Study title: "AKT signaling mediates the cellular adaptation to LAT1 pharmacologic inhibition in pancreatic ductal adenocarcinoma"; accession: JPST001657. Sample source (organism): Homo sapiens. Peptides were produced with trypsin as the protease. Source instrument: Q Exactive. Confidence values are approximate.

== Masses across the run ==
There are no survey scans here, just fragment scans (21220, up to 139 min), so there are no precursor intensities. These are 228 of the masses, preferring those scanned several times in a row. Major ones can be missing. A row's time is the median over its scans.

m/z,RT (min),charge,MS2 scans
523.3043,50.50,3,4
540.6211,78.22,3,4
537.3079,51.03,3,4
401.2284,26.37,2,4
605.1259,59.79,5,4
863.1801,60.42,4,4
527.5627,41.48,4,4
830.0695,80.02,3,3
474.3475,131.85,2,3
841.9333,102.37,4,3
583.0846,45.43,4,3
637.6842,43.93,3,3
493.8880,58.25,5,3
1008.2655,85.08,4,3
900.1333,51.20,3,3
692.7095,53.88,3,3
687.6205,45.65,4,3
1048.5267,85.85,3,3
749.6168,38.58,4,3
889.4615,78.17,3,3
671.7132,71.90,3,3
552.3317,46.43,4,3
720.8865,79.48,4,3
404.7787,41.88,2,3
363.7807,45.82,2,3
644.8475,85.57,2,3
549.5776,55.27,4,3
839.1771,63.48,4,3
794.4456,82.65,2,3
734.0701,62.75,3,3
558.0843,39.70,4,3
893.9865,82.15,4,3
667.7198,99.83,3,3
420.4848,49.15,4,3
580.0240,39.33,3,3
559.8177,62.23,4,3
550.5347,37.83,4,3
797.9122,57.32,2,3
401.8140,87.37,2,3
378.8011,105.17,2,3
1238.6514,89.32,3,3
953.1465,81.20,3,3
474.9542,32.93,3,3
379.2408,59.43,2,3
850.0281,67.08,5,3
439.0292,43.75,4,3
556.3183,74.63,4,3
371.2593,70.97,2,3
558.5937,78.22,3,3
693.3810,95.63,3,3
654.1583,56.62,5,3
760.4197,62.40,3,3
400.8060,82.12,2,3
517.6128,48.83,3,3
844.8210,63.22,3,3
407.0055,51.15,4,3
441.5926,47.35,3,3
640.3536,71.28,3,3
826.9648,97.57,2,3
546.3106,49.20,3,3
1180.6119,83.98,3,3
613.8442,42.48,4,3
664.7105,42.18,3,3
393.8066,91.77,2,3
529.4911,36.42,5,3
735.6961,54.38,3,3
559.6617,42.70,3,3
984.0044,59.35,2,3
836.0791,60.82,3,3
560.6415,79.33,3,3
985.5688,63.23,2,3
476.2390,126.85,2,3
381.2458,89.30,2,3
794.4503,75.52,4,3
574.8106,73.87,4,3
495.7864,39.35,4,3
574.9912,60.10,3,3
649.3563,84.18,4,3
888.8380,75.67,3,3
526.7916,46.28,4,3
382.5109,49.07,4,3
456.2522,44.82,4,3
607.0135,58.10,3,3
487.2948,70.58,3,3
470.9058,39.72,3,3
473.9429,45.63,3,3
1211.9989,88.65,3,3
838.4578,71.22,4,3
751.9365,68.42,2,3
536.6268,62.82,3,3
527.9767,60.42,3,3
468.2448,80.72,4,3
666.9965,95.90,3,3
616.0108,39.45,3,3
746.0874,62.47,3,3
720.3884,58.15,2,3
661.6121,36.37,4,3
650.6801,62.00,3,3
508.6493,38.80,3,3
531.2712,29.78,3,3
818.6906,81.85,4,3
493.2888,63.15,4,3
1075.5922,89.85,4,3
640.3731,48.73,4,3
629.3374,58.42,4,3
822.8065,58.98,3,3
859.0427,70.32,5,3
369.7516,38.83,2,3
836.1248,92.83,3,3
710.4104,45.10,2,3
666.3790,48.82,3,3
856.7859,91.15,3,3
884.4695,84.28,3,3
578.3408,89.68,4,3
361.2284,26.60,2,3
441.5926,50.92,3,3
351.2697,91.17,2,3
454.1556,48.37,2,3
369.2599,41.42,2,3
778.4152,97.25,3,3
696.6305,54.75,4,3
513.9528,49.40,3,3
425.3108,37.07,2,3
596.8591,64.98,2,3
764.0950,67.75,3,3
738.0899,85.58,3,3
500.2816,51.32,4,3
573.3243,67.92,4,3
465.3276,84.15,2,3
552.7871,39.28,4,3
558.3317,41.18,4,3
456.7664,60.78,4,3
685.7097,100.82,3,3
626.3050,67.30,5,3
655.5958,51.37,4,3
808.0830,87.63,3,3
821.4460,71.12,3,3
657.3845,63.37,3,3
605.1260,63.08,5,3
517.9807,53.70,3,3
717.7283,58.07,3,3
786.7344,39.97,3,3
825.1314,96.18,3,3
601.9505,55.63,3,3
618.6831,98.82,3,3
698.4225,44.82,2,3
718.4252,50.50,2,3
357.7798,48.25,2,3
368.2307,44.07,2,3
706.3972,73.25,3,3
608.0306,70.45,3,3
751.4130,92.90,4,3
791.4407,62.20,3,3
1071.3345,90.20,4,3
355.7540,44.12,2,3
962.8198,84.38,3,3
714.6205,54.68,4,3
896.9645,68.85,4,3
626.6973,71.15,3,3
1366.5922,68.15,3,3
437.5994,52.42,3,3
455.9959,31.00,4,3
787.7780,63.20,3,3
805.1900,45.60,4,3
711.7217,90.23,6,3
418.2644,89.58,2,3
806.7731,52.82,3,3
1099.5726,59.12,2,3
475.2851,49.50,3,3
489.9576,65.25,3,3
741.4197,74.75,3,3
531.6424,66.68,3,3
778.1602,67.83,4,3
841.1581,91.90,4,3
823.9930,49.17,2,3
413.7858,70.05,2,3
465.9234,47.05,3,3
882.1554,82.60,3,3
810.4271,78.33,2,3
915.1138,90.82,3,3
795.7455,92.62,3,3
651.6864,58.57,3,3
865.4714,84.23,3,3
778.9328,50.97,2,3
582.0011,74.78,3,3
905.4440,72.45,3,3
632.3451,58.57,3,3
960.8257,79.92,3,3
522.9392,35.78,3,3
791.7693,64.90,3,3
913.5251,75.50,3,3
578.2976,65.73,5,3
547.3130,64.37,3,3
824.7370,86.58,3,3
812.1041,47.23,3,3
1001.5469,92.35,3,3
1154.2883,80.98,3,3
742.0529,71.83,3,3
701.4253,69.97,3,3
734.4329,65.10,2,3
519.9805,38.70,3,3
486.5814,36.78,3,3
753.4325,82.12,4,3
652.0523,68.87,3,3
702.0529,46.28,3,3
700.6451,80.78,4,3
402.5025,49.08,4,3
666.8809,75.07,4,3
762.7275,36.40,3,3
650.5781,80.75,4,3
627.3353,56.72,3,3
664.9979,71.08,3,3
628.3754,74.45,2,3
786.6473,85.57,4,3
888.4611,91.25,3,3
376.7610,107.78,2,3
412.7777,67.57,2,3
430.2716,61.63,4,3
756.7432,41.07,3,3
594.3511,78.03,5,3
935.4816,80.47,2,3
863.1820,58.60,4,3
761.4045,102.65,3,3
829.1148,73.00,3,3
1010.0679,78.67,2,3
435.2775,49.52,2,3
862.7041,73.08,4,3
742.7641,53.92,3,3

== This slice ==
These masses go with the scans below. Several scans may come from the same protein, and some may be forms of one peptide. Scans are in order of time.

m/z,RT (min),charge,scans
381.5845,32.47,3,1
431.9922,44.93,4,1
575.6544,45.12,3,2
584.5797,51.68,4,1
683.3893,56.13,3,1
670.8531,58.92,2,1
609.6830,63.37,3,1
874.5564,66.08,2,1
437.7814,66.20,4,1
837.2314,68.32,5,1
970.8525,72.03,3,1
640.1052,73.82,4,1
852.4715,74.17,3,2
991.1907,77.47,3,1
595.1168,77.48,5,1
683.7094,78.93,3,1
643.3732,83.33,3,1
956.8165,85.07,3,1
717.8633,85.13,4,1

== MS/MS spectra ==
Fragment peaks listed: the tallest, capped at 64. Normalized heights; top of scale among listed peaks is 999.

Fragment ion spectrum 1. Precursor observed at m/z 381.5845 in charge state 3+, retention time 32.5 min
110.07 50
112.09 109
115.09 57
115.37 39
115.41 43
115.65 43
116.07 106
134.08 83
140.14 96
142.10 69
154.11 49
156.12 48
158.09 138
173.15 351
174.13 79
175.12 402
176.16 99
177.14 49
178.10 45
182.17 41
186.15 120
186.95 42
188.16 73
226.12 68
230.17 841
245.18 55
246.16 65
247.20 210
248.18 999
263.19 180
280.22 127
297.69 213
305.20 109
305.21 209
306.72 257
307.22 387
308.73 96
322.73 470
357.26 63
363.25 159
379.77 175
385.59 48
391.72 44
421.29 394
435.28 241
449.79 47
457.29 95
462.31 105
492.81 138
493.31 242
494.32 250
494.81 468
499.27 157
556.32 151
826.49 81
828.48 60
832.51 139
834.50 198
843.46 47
Annotated peaks: nothing assigned
What it could be: no reliable match

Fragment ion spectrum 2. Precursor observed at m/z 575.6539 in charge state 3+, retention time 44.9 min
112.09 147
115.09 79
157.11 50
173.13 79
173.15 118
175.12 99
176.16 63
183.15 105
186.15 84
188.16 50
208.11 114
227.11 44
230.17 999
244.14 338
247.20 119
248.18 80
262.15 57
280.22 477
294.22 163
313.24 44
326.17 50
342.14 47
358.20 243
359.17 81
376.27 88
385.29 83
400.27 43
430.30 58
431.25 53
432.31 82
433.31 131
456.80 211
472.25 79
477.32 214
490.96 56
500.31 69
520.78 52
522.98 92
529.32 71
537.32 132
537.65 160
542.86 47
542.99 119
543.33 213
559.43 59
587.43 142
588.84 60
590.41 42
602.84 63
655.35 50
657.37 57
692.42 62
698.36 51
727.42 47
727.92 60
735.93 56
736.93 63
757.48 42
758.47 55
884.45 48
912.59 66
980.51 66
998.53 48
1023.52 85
Annotated peaks: y1 (175.12) | b1 (587.43) | b1++ (294.22) | b4 (912.59) | b4++ (456.80) | b5++ (500.31) | b8++ (692.42) | y1-H2O (157.11) | y2-H3PO4 (244.14) | y3-H3PO4 (359.17) | y6-H3PO4++ (358.20) | y8-H3PO4++ (472.25) | y9-H3PO4++ (520.78) | a1 (559.43) | precursor-H3PO4+++ (542.99) | internal PID (326.17) | R-NH3 immonium (112.09) | whole tag (230.17) | precursor-H3PO4+++ M+1 (543.33)
What it could be:
- [TMT6plex]-K[TMT6plex]PIDSLRDS[Phospho]R | 98%
Protein: Serine/arginine repetitive matrix protein 2 (SRRM2, Q9UQ35)

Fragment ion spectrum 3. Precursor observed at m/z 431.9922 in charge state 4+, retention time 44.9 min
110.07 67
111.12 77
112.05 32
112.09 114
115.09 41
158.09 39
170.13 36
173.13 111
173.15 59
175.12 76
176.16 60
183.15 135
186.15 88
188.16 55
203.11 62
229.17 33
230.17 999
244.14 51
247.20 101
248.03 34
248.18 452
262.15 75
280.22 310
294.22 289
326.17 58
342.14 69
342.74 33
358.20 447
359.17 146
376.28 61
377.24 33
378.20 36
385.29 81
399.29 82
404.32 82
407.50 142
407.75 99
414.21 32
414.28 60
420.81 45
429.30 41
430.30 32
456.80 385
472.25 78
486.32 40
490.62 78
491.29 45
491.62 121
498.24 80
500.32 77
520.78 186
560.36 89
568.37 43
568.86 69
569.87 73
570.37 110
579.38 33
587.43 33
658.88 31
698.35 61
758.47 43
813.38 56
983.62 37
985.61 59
The same neutral mass as scan 2, at another charge and at about the same time. Recurring here: that scan's b1, b1++, b4++, b5++ and y1.
Annotated peaks: y1 (175.12) | b1 (587.43) | b1++ (294.22) | b2++ (342.74) | b3++ (399.29) | b4++ (456.80) | b5++ (500.32) | y1-NH3 (158.09) | y2-H3PO4 (244.14) | y3-H3PO4 (359.17) | y6-H3PO4++ (358.20) | y8-H3PO4++ (472.25) | y9-H3PO4++ (520.78) | precursor-H3PO4++++ (407.50) | internal PID (326.17) | R-NH3 immonium (112.09) | whole tag (230.17) | precursor-H3PO4++++ M+1 (407.75)
What it could be:
- [TMT6plex]-K[TMT6plex]PIDSLRDS[Phospho]R | 90%
- [TMT6plex]-K[TMT6plex]PIDS[Phospho]LRDSR | 10%
The doubt is over which residue is modified.
Protein: Serine/arginine repetitive matrix protein 2 (SRRM2, Q9UQ35)

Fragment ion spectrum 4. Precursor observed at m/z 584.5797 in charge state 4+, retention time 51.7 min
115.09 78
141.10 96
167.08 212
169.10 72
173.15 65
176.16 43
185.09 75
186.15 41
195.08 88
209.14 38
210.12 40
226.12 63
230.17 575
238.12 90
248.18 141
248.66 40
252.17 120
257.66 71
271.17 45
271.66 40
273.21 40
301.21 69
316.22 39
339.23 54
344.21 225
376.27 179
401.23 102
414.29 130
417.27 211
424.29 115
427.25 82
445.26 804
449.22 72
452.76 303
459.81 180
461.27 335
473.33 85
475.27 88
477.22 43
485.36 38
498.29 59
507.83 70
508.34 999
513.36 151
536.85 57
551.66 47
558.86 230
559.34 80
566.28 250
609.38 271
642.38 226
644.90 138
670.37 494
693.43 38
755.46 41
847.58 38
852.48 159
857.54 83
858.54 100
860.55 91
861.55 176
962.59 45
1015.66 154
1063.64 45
Annotated peaks: y1 (376.27) | y3 (847.58) | y3++ (424.29) | y4++ (459.81) | y5 (1015.66) | y5++ (508.34) | y5+++ (339.23) | y6++ (558.86) | y7++ (609.38) | y8++ (644.90) | y9++ (693.43) | b1 (344.21) | b2 (445.26) | b4 (670.37) | b2-H2O (427.25) | b6-H3PO4 (852.48) | a1 (316.22) | a2 (417.27) | a4 (642.38) | internal PA-CO (141.10) | internal PA (169.10) | internal PQ (226.12) | whole tag (230.17)
What it could be:
- [TMT6plex]-NTPQLS[Phospho]PATTPANK[TMT6plex]K[TMT6plex] | 99%
Protein: GTPase-activating protein and VPS9 domain-containing protein 1 (GAPVD1, Q14C86)

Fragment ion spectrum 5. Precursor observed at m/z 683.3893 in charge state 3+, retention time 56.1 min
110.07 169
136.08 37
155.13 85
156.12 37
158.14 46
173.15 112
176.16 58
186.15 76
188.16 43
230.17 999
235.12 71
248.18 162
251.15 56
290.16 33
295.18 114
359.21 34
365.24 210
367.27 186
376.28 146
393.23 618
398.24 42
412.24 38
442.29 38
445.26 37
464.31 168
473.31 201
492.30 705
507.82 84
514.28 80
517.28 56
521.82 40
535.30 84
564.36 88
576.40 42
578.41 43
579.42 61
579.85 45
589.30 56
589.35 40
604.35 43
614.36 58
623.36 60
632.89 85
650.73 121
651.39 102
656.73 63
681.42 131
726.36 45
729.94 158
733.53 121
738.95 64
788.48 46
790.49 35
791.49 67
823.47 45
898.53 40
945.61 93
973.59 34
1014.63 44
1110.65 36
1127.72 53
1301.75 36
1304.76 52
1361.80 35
Annotated peaks: y1 (376.28) | y2 (733.53) | y2++ (367.27) | y4 (945.61) | y4++ (473.31) | b1 (393.23) | b2 (492.30) | b3 (589.35) | b5 (823.47) | b5++ (412.24) | y5-H3PO4 (1014.63) | y5-H3PO4++ (507.82) | y6-H3PO4 (1127.72) | y6-H3PO4++ (564.36) | y6-H2O++ (604.35) | y7-H3PO4++ (632.89) | y8-H3PO4++ (681.42) | y9-H3PO4++ (729.94) | a1 (365.24) | a2 (464.31) | precursor-H3PO4+++ (650.73) | internal PH (235.12) | internal HL (251.15) | internal PPHL (445.26) | H immonium (110.07) | Y immonium (136.08) | whole tag (230.17)
What it could be:
- [TMT6plex]-YVPPHLS[Phospho]PDK[TMT6plex]K[TMT6plex] | 99%
Protein: Poly(ADP-ribose) glycohydrolase (PARG, Q86W56)

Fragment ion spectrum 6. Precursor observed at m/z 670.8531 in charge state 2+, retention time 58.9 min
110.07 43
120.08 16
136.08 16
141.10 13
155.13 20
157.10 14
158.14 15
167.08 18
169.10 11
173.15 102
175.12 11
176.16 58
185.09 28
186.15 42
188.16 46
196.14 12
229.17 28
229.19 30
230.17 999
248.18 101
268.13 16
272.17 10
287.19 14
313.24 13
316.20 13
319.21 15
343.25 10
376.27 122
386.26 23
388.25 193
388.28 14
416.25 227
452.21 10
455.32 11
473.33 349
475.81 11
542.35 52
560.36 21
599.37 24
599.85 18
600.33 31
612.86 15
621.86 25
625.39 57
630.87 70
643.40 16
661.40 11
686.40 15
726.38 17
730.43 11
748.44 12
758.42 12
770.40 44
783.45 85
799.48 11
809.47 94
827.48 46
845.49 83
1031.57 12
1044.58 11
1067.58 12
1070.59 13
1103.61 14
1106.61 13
Annotated peaks: y1 (376.27) | y2 (473.33) | b1 (416.25) | b3 (600.33) | y2-H2O (455.32) | y3-H3PO4 (542.35) | y4-H3PO4 (643.40) | y5-H3PO4 (730.43) | y6-H3PO4 (827.48) | b5-H3PO4 (770.40) | a1 (388.25) | precursor-H3PO4++ (621.86) | whole tag (230.17)
What it could be:
- [TMT6plex]-WPSTS[Phospho]PK[TMT6plex] | 50%
- [TMT6plex]-WPST[Phospho]SPK[TMT6plex] | 35%
- [TMT6plex]-WPS[Phospho]TSPK[TMT6plex] | 15%
The doubt is over which residue is modified.
Protein: Protein moonraker (KIAA0753, Q2KHM9)

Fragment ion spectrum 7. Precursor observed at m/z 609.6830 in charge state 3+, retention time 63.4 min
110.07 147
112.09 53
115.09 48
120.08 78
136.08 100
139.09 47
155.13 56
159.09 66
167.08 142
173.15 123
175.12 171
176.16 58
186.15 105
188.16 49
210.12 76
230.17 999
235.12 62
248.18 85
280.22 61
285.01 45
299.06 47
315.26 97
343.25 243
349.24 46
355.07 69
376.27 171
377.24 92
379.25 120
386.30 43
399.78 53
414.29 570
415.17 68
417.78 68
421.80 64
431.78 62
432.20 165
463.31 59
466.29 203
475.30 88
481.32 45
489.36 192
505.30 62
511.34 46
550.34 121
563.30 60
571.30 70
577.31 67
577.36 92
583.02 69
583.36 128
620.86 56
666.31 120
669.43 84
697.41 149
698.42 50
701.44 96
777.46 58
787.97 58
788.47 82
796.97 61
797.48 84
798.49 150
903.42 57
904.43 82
Annotated peaks: y1 (376.27) | y2 (489.36) | y4 (701.44) | y5 (798.49) | b1 (377.24) | b2 (505.30) | b3++ (431.78) | b4-H3PO4++ (466.29) | b7-H3PO4++ (620.86) | a1 (349.24) | F immonium (120.08) | whole tag (230.17)
What it could be:
- [TMT6plex]-FQK[TMT6plex]S[Phospho]PPDLK[TMT6plex] | 99%
Protein: Transforming acidic coiled-coil-containing protein 1 (TACC1, O75410)

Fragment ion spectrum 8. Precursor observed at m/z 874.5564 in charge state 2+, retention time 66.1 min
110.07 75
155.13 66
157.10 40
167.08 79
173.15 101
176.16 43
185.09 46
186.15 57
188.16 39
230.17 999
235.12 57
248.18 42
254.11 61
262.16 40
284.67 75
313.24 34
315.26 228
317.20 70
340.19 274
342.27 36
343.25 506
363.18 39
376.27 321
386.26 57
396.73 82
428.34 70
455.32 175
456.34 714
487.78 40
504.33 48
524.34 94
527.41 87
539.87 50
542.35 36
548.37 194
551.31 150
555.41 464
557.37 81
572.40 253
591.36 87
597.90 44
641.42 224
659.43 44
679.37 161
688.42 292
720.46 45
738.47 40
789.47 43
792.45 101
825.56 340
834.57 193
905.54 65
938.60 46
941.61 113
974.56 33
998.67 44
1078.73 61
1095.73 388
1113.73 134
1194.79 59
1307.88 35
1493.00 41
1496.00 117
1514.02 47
Annotated peaks: y1 (376.27) | y3 (572.40) | b1 (343.25) | b2 (456.34) | b3 (555.41) | y4-H3PO4 (641.42) | y5-H3PO4 (998.67) | y6-H3PO4 (1095.73) | y6-H3PO4++ (548.37) | y7-H3PO4 (1194.79) | y7-H3PO4++ (597.90) | y8-H3PO4 (1307.88) | b6-H3PO4 (1078.73) | b6-H3PO4++ (539.87) | a1 (315.26) | a2 (428.34) | a3 (527.41) | precursor-H3PO4++ (825.56) | internal PK[TMT6plex] (455.32) | whole tag (230.17)
What it could be:
- [TMT6plex]-ILVPK[TMT6plex]S[Phospho]PVK[TMT6plex] | 99%
Protein: Chromodomain Y-like protein (CDYL, Q9Y232)

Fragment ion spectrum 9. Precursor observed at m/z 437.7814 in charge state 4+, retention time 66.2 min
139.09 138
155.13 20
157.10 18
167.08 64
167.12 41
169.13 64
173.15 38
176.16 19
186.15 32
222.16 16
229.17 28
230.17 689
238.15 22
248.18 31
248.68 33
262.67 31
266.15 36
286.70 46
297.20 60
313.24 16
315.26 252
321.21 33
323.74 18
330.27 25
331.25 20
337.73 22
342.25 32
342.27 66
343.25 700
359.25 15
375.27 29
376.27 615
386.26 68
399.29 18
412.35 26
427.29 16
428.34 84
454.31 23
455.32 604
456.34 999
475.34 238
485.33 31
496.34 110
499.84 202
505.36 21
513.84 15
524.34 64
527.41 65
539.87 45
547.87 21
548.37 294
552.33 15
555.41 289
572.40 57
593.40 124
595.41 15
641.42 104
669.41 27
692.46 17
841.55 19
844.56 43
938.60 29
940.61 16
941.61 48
Same neutral mass as scan 8, in a different charge state and at about the same time. Shared peaks include that scan's b1, b2, b3, y1 and y3.
Annotated peaks: y1 (376.27) | y2 (475.34) | y3 (572.40) | y3++ (286.70) | b1 (343.25) | b2 (456.34) | b3 (555.41) | b5++ (505.36) | y1-NH3 (359.25) | y4-H3PO4 (641.42) | y4-H3PO4++ (321.21) | y5-H3PO4++ (499.84) | y6-H3PO4++ (548.37) | b6-H3PO4++ (539.87) | a1 (315.26) | a2 (428.34) | a3 (527.41) | internal PK[TMT6plex] (455.32) | whole tag (230.17)
What it could be:
- [TMT6plex]-ILVPK[TMT6plex]S[Phospho]PVK[TMT6plex] | 99%
Protein: Chromodomain Y-like protein (CDYL, Q9Y232)

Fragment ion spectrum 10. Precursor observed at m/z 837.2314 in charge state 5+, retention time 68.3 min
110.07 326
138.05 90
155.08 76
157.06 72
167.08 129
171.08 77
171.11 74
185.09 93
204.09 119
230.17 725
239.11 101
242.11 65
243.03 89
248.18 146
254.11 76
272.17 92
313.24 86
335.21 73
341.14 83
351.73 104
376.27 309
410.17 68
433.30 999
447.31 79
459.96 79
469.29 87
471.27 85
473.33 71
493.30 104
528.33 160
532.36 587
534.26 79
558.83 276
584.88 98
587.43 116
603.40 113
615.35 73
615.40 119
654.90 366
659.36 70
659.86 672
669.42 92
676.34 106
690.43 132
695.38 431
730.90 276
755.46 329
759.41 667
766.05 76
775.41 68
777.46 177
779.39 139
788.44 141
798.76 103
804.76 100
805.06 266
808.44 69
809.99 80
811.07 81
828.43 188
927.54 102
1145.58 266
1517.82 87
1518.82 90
Annotated peaks: y1 (376.27) | y2 (433.30) | y3 (532.36) | y4 (603.40) | y5 (690.43) | y6 (777.46) | b1 (587.43) | b2++ (351.73) | b6++ (558.83) | b8++ (659.86) | b9++ (695.38) | b10++ (730.90) | b11 (1517.82) | b11++ (759.41) | internal GP (155.08) | internal PS-H2O (167.08) | internal AV (171.11) | internal PS (185.09) | internal PGAD (341.14) | whole tag (230.17) | b11 M+1 (1518.82)
What it could be:
- [TMT6plex]-K[TMT6plex]DVSLDSDAAGPPTPC[Carbamidomethyl]K[TMT6plex]PSS[Phospho]PGADSSLSSAVGK[TMT6plex] | 35%
- [TMT6plex]-K[TMT6plex]DVSLDSDAAGPPT[Phospho]PC[Carbamidomethyl]K[TMT6plex]PSSPGADSSLSSAVGK[TMT6plex] | 20%
- [TMT6plex]-K[TMT6plex]DVSLDSDAAGPPTPC[Carbamidomethyl]K[TMT6plex]PSSPGADS[Phospho]SLSSAVGK[TMT6plex] | 10%
- [TMT6plex]-K[TMT6plex]DVSLDSDAAGPPTPC[Carbamidomethyl]K[TMT6plex]PS[Phospho]SPGADSSLSSAVGK[TMT6plex] | 10%
- other | 25%
The doubt is over which residue is modified.
Protein: Centrosomal protein of 164 kDa (CEP164, Q9UPV0), if the peptide is right

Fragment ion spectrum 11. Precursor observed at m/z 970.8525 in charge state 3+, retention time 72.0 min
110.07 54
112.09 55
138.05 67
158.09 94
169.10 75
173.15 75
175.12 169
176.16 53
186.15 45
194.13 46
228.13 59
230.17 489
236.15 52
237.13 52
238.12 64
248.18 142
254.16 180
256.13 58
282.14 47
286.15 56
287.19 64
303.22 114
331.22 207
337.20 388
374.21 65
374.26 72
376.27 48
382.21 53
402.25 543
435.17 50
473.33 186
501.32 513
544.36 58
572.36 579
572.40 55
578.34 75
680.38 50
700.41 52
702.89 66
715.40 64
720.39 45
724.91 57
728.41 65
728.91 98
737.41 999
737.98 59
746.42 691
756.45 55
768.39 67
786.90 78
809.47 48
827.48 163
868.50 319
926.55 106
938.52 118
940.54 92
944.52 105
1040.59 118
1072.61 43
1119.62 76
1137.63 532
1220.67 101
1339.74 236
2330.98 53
Annotated peaks: y1 (175.12) | y4 (374.21) | y7 (700.41) | y9 (868.50) | y12 (1137.63) | b1 (331.22) | b2 (402.25) | b3 (501.32) | b4 (572.36) | b6 (756.45) | b7 (827.48) | b8 (926.55) | b9 (1040.59) | b12 (1339.74) | y1-NH3 (158.09) | y3-NH3 (286.15) | y12-H2O (1119.62) | y13-H3PO4 (1220.67) | y15-H3PO4++ (737.41) | b7-H2O (809.47) | a1 (303.22) | a2 (374.26) | a3 (473.33) | a4 (544.36) | internal AP (169.10) | internal NL (228.13) | internal APS-H2O (238.12) | internal PR (254.16) | internal APS (256.13) | internal PAVN (382.21) | internal PRT[Phospho] (435.17) | R-NH3 immonium (112.09) | whole tag (230.17)
What it could be:
- [TMT6plex]-TAVAPSAVNLADPRT[Phospho]PTAPAVNLAGAR | 98%
Protein: Serine/arginine repetitive matrix protein 2 (SRRM2, Q9UQ35)

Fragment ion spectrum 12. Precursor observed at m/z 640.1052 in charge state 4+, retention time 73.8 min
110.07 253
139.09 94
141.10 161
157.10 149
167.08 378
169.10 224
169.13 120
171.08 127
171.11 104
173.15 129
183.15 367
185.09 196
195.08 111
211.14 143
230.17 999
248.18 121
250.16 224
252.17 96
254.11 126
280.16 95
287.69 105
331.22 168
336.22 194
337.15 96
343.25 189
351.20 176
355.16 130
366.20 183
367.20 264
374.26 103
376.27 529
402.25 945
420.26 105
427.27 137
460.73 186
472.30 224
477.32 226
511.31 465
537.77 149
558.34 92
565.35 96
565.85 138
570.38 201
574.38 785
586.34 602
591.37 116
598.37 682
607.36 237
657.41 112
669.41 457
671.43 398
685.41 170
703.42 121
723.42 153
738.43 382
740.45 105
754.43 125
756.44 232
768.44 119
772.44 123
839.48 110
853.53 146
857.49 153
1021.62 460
Annotated peaks: y1 (376.27) | y4 (703.42) | b1 (343.25) | b2 (472.30) | b3 (586.34) | b4 (685.41) | b5 (772.44) | y6-H3PO4++ (565.35) | b5-H2O (754.43) | a3 (558.34) | a4 (657.41) | whole tag (230.17) | y6-H3PO4++ M+1 (565.85)
What it could be:
- [TMT6plex]-LENVSQLSLDK[TMT6plex]S[Phospho]PTEK[TMT6plex] via the M+2 peak | 85%
- other | 15%
Protein: Poly(ADP-ribose) glycohydrolase (PARG, Q86W56)

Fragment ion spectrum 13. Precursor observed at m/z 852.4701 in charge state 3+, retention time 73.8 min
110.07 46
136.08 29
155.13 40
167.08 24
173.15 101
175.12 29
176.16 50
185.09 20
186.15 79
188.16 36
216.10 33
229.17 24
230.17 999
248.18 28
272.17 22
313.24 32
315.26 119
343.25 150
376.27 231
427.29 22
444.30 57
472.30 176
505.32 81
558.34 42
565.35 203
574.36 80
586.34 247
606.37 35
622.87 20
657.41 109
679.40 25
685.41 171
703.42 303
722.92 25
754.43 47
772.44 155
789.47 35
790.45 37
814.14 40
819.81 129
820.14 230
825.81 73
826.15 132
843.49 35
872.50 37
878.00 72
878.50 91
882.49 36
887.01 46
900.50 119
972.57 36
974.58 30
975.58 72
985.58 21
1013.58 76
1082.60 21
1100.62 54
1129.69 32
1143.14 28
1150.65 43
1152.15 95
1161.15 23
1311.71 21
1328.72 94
Annotated peaks: y1 (376.27) | y2 (505.32) | y3 (606.37) | y4 (703.42) | b1 (343.25) | b2 (472.30) | b3 (586.34) | b4 (685.41) | b5 (772.44) | b6 (900.50) | b7 (1013.58) | b8 (1100.62) | b10 (1328.72) | b11++ (843.49) | y6-H3PO4 (1129.69) | y6-H3PO4++ (565.35) | y7-H3PO4++ (622.87) | y8-H3PO4++ (679.40) | y9-H3PO4++ (722.92) | y12-H3PO4++ (887.01) | b5-H2O (754.43) | b6-H2O (882.49) | b8-H2O (1082.60) | b10-NH3 (1311.71) | b12-H3PO4++ (878.00) | a1 (315.26) | a2 (444.30) | a3 (558.34) | a4 (657.41) | a6 (872.50) | a7 (985.58) | precursor-H3PO4+++ (819.81) | internal SQ (216.10) | whole tag (230.17) | precursor-H3PO4+++ M+1 (820.14) | b12-H3PO4++ M+1 (878.50)
What it could be:
- [TMT6plex]-LENVSQLSLDK[TMT6plex]S[Phospho]PTEK[TMT6plex] | 99%
Protein: Poly(ADP-ribose) glycohydrolase (PARG, Q86W56)

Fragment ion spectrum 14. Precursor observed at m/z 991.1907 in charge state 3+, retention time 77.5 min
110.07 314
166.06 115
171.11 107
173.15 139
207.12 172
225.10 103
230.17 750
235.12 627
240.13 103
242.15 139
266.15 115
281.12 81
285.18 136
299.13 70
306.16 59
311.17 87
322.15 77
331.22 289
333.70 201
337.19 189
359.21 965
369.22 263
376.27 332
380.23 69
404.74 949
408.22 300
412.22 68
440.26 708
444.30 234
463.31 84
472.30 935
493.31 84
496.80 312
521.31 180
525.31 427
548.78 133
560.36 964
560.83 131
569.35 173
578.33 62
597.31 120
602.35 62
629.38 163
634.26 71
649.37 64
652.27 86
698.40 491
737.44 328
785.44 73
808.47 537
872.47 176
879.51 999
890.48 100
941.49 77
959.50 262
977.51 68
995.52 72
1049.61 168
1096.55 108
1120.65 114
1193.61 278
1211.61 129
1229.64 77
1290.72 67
Annotated peaks: y1 (376.27) | y2 (463.31) | y3 (560.36) | b1 (359.21) | b2 (472.30) | b3 (569.35) | b5 (737.44) | b6 (808.47) | b7 (879.51) | b9 (1049.61) | b10 (1120.65) | y4-H3PO4 (629.38) | y7-H3PO4 (890.48) | y8-H3PO4 (977.51) | y10-H3PO4 (1211.61) | y18-H3PO4++ (941.49) | b12-H2O (1290.72) | a1 (331.22) | a2 (444.30) | internal IG (171.11) | internal PH-CO (207.12) | internal HS (225.10) | internal PH (235.12) | internal PAA (240.13) | internal AIG (242.15) | internal PPA (266.15) | internal APH (306.16) | internal PAAA (311.17) | internal PHS (322.15) | internal PPAA (337.19) | internal PPAAA (408.22) | internal PPAAAI (521.31) | H immonium (110.07) | whole tag (230.17)
What it could be:
- [TMT6plex]-ELPPAAAIGATSLVAAPHSSSSS[Phospho]PSK[TMT6plex] | 80%
- other | 20%
Protein: GTPase-activating protein and VPS9 domain-containing protein 1 (GAPVD1, Q14C86), if the peptide is right

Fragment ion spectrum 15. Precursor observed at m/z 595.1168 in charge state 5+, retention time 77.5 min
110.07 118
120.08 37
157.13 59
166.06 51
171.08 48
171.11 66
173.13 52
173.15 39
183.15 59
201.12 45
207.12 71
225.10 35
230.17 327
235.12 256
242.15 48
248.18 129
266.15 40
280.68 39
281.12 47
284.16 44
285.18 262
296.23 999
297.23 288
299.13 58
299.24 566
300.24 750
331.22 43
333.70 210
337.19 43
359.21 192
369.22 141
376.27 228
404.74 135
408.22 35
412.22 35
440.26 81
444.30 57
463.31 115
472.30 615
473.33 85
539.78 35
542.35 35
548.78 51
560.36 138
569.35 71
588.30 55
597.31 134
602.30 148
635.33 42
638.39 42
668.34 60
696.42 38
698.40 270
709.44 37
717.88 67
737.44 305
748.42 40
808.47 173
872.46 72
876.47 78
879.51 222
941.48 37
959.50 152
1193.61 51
Annotated peaks: y1 (376.27) | y2 (463.31) | y3 (560.36) | y3++ (280.68) | b1 (359.21) | b2 (472.30) | b3 (569.35) | b5 (737.44) | b6 (808.47) | b7 (879.51) | y3-H2O (542.35) | a1 (331.22) | a2 (444.30) | a5 (709.44) | internal AIG (242.15) | internal PPA (266.15) | internal PPAA (337.19) | internal PPAAA (408.22) | H immonium (110.07) | whole tag (230.17)
What it could be:
- [TMT6plex]-ELPPAAAIGATSLVAAPHSSSSS[Phospho]PSK[TMT6plex] | 30%
- [TMT6plex]-ELPPAAAIGATSLVAAPHS[Phospho]SSSSPSK[TMT6plex] | 10%
- [TMT6plex]-ELPPAAAIGATS[Phospho]LVAAPHSSSSSPSK[TMT6plex] | 10%
- [TMT6plex]-ELPPAAAIGATSLVAAPHSS[Phospho]SSSPSK[TMT6plex] | 10%
- other | 40%
The doubt is over which residue is modified.
Protein: GTPase-activating protein and VPS9 domain-containing protein 1 (GAPVD1, Q14C86), if the peptide is right

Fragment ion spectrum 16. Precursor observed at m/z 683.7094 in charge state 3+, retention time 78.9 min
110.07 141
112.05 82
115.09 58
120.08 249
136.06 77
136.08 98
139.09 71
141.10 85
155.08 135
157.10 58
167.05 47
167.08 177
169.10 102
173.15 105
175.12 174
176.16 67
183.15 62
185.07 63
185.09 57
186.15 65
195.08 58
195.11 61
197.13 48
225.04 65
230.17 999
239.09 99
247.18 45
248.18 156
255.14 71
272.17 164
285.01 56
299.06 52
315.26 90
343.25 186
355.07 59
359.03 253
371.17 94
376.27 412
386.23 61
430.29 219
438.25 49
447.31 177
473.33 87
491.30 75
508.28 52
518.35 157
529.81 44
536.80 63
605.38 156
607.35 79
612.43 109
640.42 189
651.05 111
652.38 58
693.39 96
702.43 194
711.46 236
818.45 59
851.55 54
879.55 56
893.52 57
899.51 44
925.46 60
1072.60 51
Annotated peaks: y1 (376.27) | y2 (447.31) | y3 (518.35) | y4 (605.38) | y5 (702.43) | b1 (343.25) | b2 (430.29) | b4 (640.42) | b5 (711.46) | b7 (879.55) | y6-H3PO4++ (386.23) | y9-H3PO4 (1072.60) | y9-H3PO4++ (536.80) | a1 (315.26) | a4 (612.43) | a7 (851.55) | precursor-H3PO4+++ (651.05) | F immonium (120.08) | whole tag (230.17)
What it could be:
- [TMT6plex]-LSPIAPAPGFS[Phospho]PSAAK[TMT6plex] | 99%
Protein: Krueppel-like factor 10 (KLF10, Q13118)

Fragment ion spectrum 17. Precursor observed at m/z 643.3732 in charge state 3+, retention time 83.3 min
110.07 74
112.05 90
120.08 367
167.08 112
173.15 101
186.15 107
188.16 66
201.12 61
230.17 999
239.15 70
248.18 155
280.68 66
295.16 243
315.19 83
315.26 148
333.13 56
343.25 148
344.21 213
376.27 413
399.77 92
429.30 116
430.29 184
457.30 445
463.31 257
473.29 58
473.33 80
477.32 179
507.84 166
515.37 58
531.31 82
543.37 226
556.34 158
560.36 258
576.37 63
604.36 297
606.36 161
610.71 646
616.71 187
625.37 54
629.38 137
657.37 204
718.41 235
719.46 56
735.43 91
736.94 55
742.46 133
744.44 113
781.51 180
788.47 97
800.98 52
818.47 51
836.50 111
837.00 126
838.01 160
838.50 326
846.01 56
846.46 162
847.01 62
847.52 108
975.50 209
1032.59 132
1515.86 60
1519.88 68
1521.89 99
Annotated peaks: y1 (376.27) | y2 (477.32) | y3 (606.36) | b1 (343.25) | b2 (430.29) | b3 (543.37) | b5++ (399.77) | y5-H3PO4 (788.47) | y7-H3PO4 (1032.59) | y11-H3PO4++ (744.44) | b5-NH3 (781.51) | b8-H3PO4++ (556.34) | a1 (315.26) | a3 (515.37) | precursor-H3PO4+++ (610.71) | F immonium (120.08) | whole tag (230.17)
What it could be:
- [TMT6plex]-ISIVRPFS[Phospho]IETK[TMT6plex] | 99%
Protein: Transforming acidic coiled-coil-containing protein 1 (TACC1, O75410)

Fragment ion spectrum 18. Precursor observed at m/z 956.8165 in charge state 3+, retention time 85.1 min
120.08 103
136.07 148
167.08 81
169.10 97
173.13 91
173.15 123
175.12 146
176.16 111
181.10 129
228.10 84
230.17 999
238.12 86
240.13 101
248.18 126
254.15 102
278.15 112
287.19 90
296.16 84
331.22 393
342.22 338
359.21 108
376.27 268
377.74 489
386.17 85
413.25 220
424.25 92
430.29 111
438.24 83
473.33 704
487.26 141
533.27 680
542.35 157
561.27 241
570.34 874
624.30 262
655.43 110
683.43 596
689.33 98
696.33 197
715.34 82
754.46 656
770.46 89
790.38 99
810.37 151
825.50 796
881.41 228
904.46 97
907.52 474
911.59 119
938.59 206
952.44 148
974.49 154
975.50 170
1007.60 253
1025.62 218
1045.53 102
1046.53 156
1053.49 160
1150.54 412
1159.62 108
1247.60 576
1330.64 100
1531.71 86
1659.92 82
Annotated peaks: y1 (175.12) | y5 (533.27) | y6 (696.33) | y7 (810.37) | y8 (881.41) | y9 (952.44) | y10 (1053.49) | y11 (1150.54) | y12 (1247.60) | y12++ (624.30) | b1 (331.22) | b4 (570.34) | b5 (683.43) | b6 (754.46) | b7 (825.50) | b8 (938.59) | b9 (1025.62) | y13-H3PO4 (1330.64) | y16-H3PO4 (1531.71) | b9-H2O (1007.60) | a4 (542.35) | a5 (655.43) | internal PA (169.10) | internal PAA (240.13) | internal PPT-H2O (278.15) | internal PPT (296.16) | internal PAALA (424.25) | internal PPTAA (438.24) | Y immonium (136.07) | whole tag (230.17)
What it could be:
- [TMT6plex]-TPAALAALSLTGSGT[Phospho]PPTAANYPSSSR | 80%
- [TMT6plex]-TPAALAALSLTGS[Phospho]GTPPTAANYPSSSR | 10%
- [TMT6plex]-TPAALAALSLT[Phospho]GSGTPPTAANYPSSSR | 10%
The doubt is over which residue is modified.
Protein: Serine/arginine repetitive matrix protein 2 (SRRM2, Q9UQ35)

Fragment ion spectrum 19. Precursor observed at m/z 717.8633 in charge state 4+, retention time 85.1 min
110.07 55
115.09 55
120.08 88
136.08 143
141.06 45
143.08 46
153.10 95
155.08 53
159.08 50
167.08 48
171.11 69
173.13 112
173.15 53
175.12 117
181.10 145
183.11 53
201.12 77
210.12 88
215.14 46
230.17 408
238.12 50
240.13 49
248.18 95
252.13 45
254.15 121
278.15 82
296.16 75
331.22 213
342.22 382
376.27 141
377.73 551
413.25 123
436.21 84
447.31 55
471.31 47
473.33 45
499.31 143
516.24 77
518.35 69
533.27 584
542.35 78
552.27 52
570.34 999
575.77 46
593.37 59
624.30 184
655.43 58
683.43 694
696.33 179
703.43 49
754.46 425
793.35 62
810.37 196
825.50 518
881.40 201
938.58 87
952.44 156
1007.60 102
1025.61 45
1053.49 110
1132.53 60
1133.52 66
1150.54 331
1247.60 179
Annotated peaks: y1 (175.12) | y4 (436.21) | y5 (533.27) | y6 (696.33) | y7 (810.37) | y8 (881.40) | y9 (952.44) | y10 (1053.49) | y11 (1150.54) | y11++ (575.77) | y12 (1247.60) | y12++ (624.30) | b1 (331.22) | b3 (499.31) | b4 (570.34) | b5 (683.43) | b6 (754.46) | b7 (825.50) | b8 (938.58) | b9 (1025.61) | y5-NH3 (516.24) | y7-NH3 (793.35) | y11-H2O (1132.53) | y11-NH3 (1133.52) | b9-H2O (1007.60) | a3 (471.31) | a4 (542.35) | a5 (655.43) | internal AA-CO (115.09) | internal TG-H2O (141.06) | internal AA (143.08) | internal TG (159.08) | internal LS-CO (173.13) | internal LS-H2O (183.11) | internal LS (201.12) | internal LT (215.14) | internal PAA (240.13) | internal PPT-H2O (278.15) | internal PPT (296.16) | internal PPTAAN (552.27) | Y immonium (136.08) | whole tag (230.17)
What it could be:
- [TMT6plex]-TPAALAALSLTGSGT[Phospho]PPTAANYPSSSR | 40%
- [TMT6plex]-TPAALAALSLT[Phospho]GSGTPPTAANYPSSSR | 25%
- [TMT6plex]-TPAALAALSLTGS[Phospho]GTPPTAANYPSSSR | 25%
- [TMT6plex]-TPAALAALS[Phospho]LTGSGTPPTAANYPSSSR | 5%
The doubt is over which residue is modified.
Protein: Serine/arginine repetitive matrix protein 2 (SRRM2, Q9UQ35)

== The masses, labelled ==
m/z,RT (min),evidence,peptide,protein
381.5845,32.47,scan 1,unknown,-
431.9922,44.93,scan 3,[TMT6plex]-K[TMT6plex]PIDSLRDS[Phospho]R (site uncertain),SRRM2
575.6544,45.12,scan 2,[TMT6plex]-K[TMT6plex]PIDSLRDS[Phospho]R,SRRM2
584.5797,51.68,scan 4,[TMT6plex]-NTPQLS[Phospho]PATTPANK[TMT6plex]K[TMT6plex],GAPVD1
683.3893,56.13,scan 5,[TMT6plex]-YVPPHLS[Phospho]PDK[TMT6plex]K[TMT6plex],PARG
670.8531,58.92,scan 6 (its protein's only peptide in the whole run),[TMT6plex]-WPSTS[Phospho]PK[TMT6plex] (site uncertain),KIAA0753 (rests on one peptide)
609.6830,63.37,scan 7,[TMT6plex]-FQK[TMT6plex]S[Phospho]PPDLK[TMT6plex],TACC1
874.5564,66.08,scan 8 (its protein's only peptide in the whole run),[TMT6plex]-ILVPK[TMT6plex]S[Phospho]PVK[TMT6plex],CDYL (rests on one peptide)
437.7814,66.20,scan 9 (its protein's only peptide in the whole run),[TMT6plex]-ILVPK[TMT6plex]S[Phospho]PVK[TMT6plex],CDYL (rests on one peptide)
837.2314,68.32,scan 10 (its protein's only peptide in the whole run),[TMT6plex]-K[TMT6plex]DVSLDSDAAGPPTPC[Carbamidomethyl]K[TMT6plex]PSS[Phospho]PGADSSLSSAVGK[TMT6plex] (only a guess),"CEP164, if the peptide is right (rests on one peptide)"
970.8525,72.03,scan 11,[TMT6plex]-TAVAPSAVNLADPRT[Phospho]PTAPAVNLAGAR,SRRM2
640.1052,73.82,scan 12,[TMT6plex]-LENVSQLSLDK[TMT6plex]S[Phospho]PTEK[TMT6plex] via the M+2 peak,PARG
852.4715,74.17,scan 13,[TMT6plex]-LENVSQLSLDK[TMT6plex]S[Phospho]PTEK[TMT6plex],PARG
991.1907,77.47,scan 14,[TMT6plex]-ELPPAAAIGATSLVAAPHSSSSS[Phospho]PSK[TMT6plex] (uncertain),"GAPVD1, if the peptide is right"
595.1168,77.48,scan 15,[TMT6plex]-ELPPAAAIGATSLVAAPHSSSSS[Phospho]PSK[TMT6plex] (only a guess),"GAPVD1, if the peptide is right"
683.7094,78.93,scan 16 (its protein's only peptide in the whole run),[TMT6plex]-LSPIAPAPGFS[Phospho]PSAAK[TMT6plex],KLF10 (rests on one peptide)
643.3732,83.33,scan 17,[TMT6plex]-ISIVRPFS[Phospho]IETK[TMT6plex],TACC1
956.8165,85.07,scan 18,[TMT6plex]-TPAALAALSLTGSGT[Phospho]PPTAANYPSSSR (site uncertain),SRRM2
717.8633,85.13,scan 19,[TMT6plex]-TPAALAALSLTGSGT[Phospho]PPTAANYPSSSR (site uncertain),SRRM2

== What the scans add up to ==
- Scans 2, 3, 11, 18 and 19: 3 peptides of Serine/arginine repetitive matrix protein 2 (SRRM2, Q9UQ35). These scans cover residues 2275-2328 and 2680-2689 of its 2752 residues.
- Scans 5, 12 and 13: 2 peptides of Poly(ADP-ribose) glycohydrolase (PARG, Q86W56). These scans cover residues 126-141 and 442-452 of its 976 residues.
- Scans 7 and 17: 2 peptides of Transforming acidic coiled-coil-containing protein 1 (TACC1, O75410). These scans cover residues 146-157 and 284-292 of its 805 residues.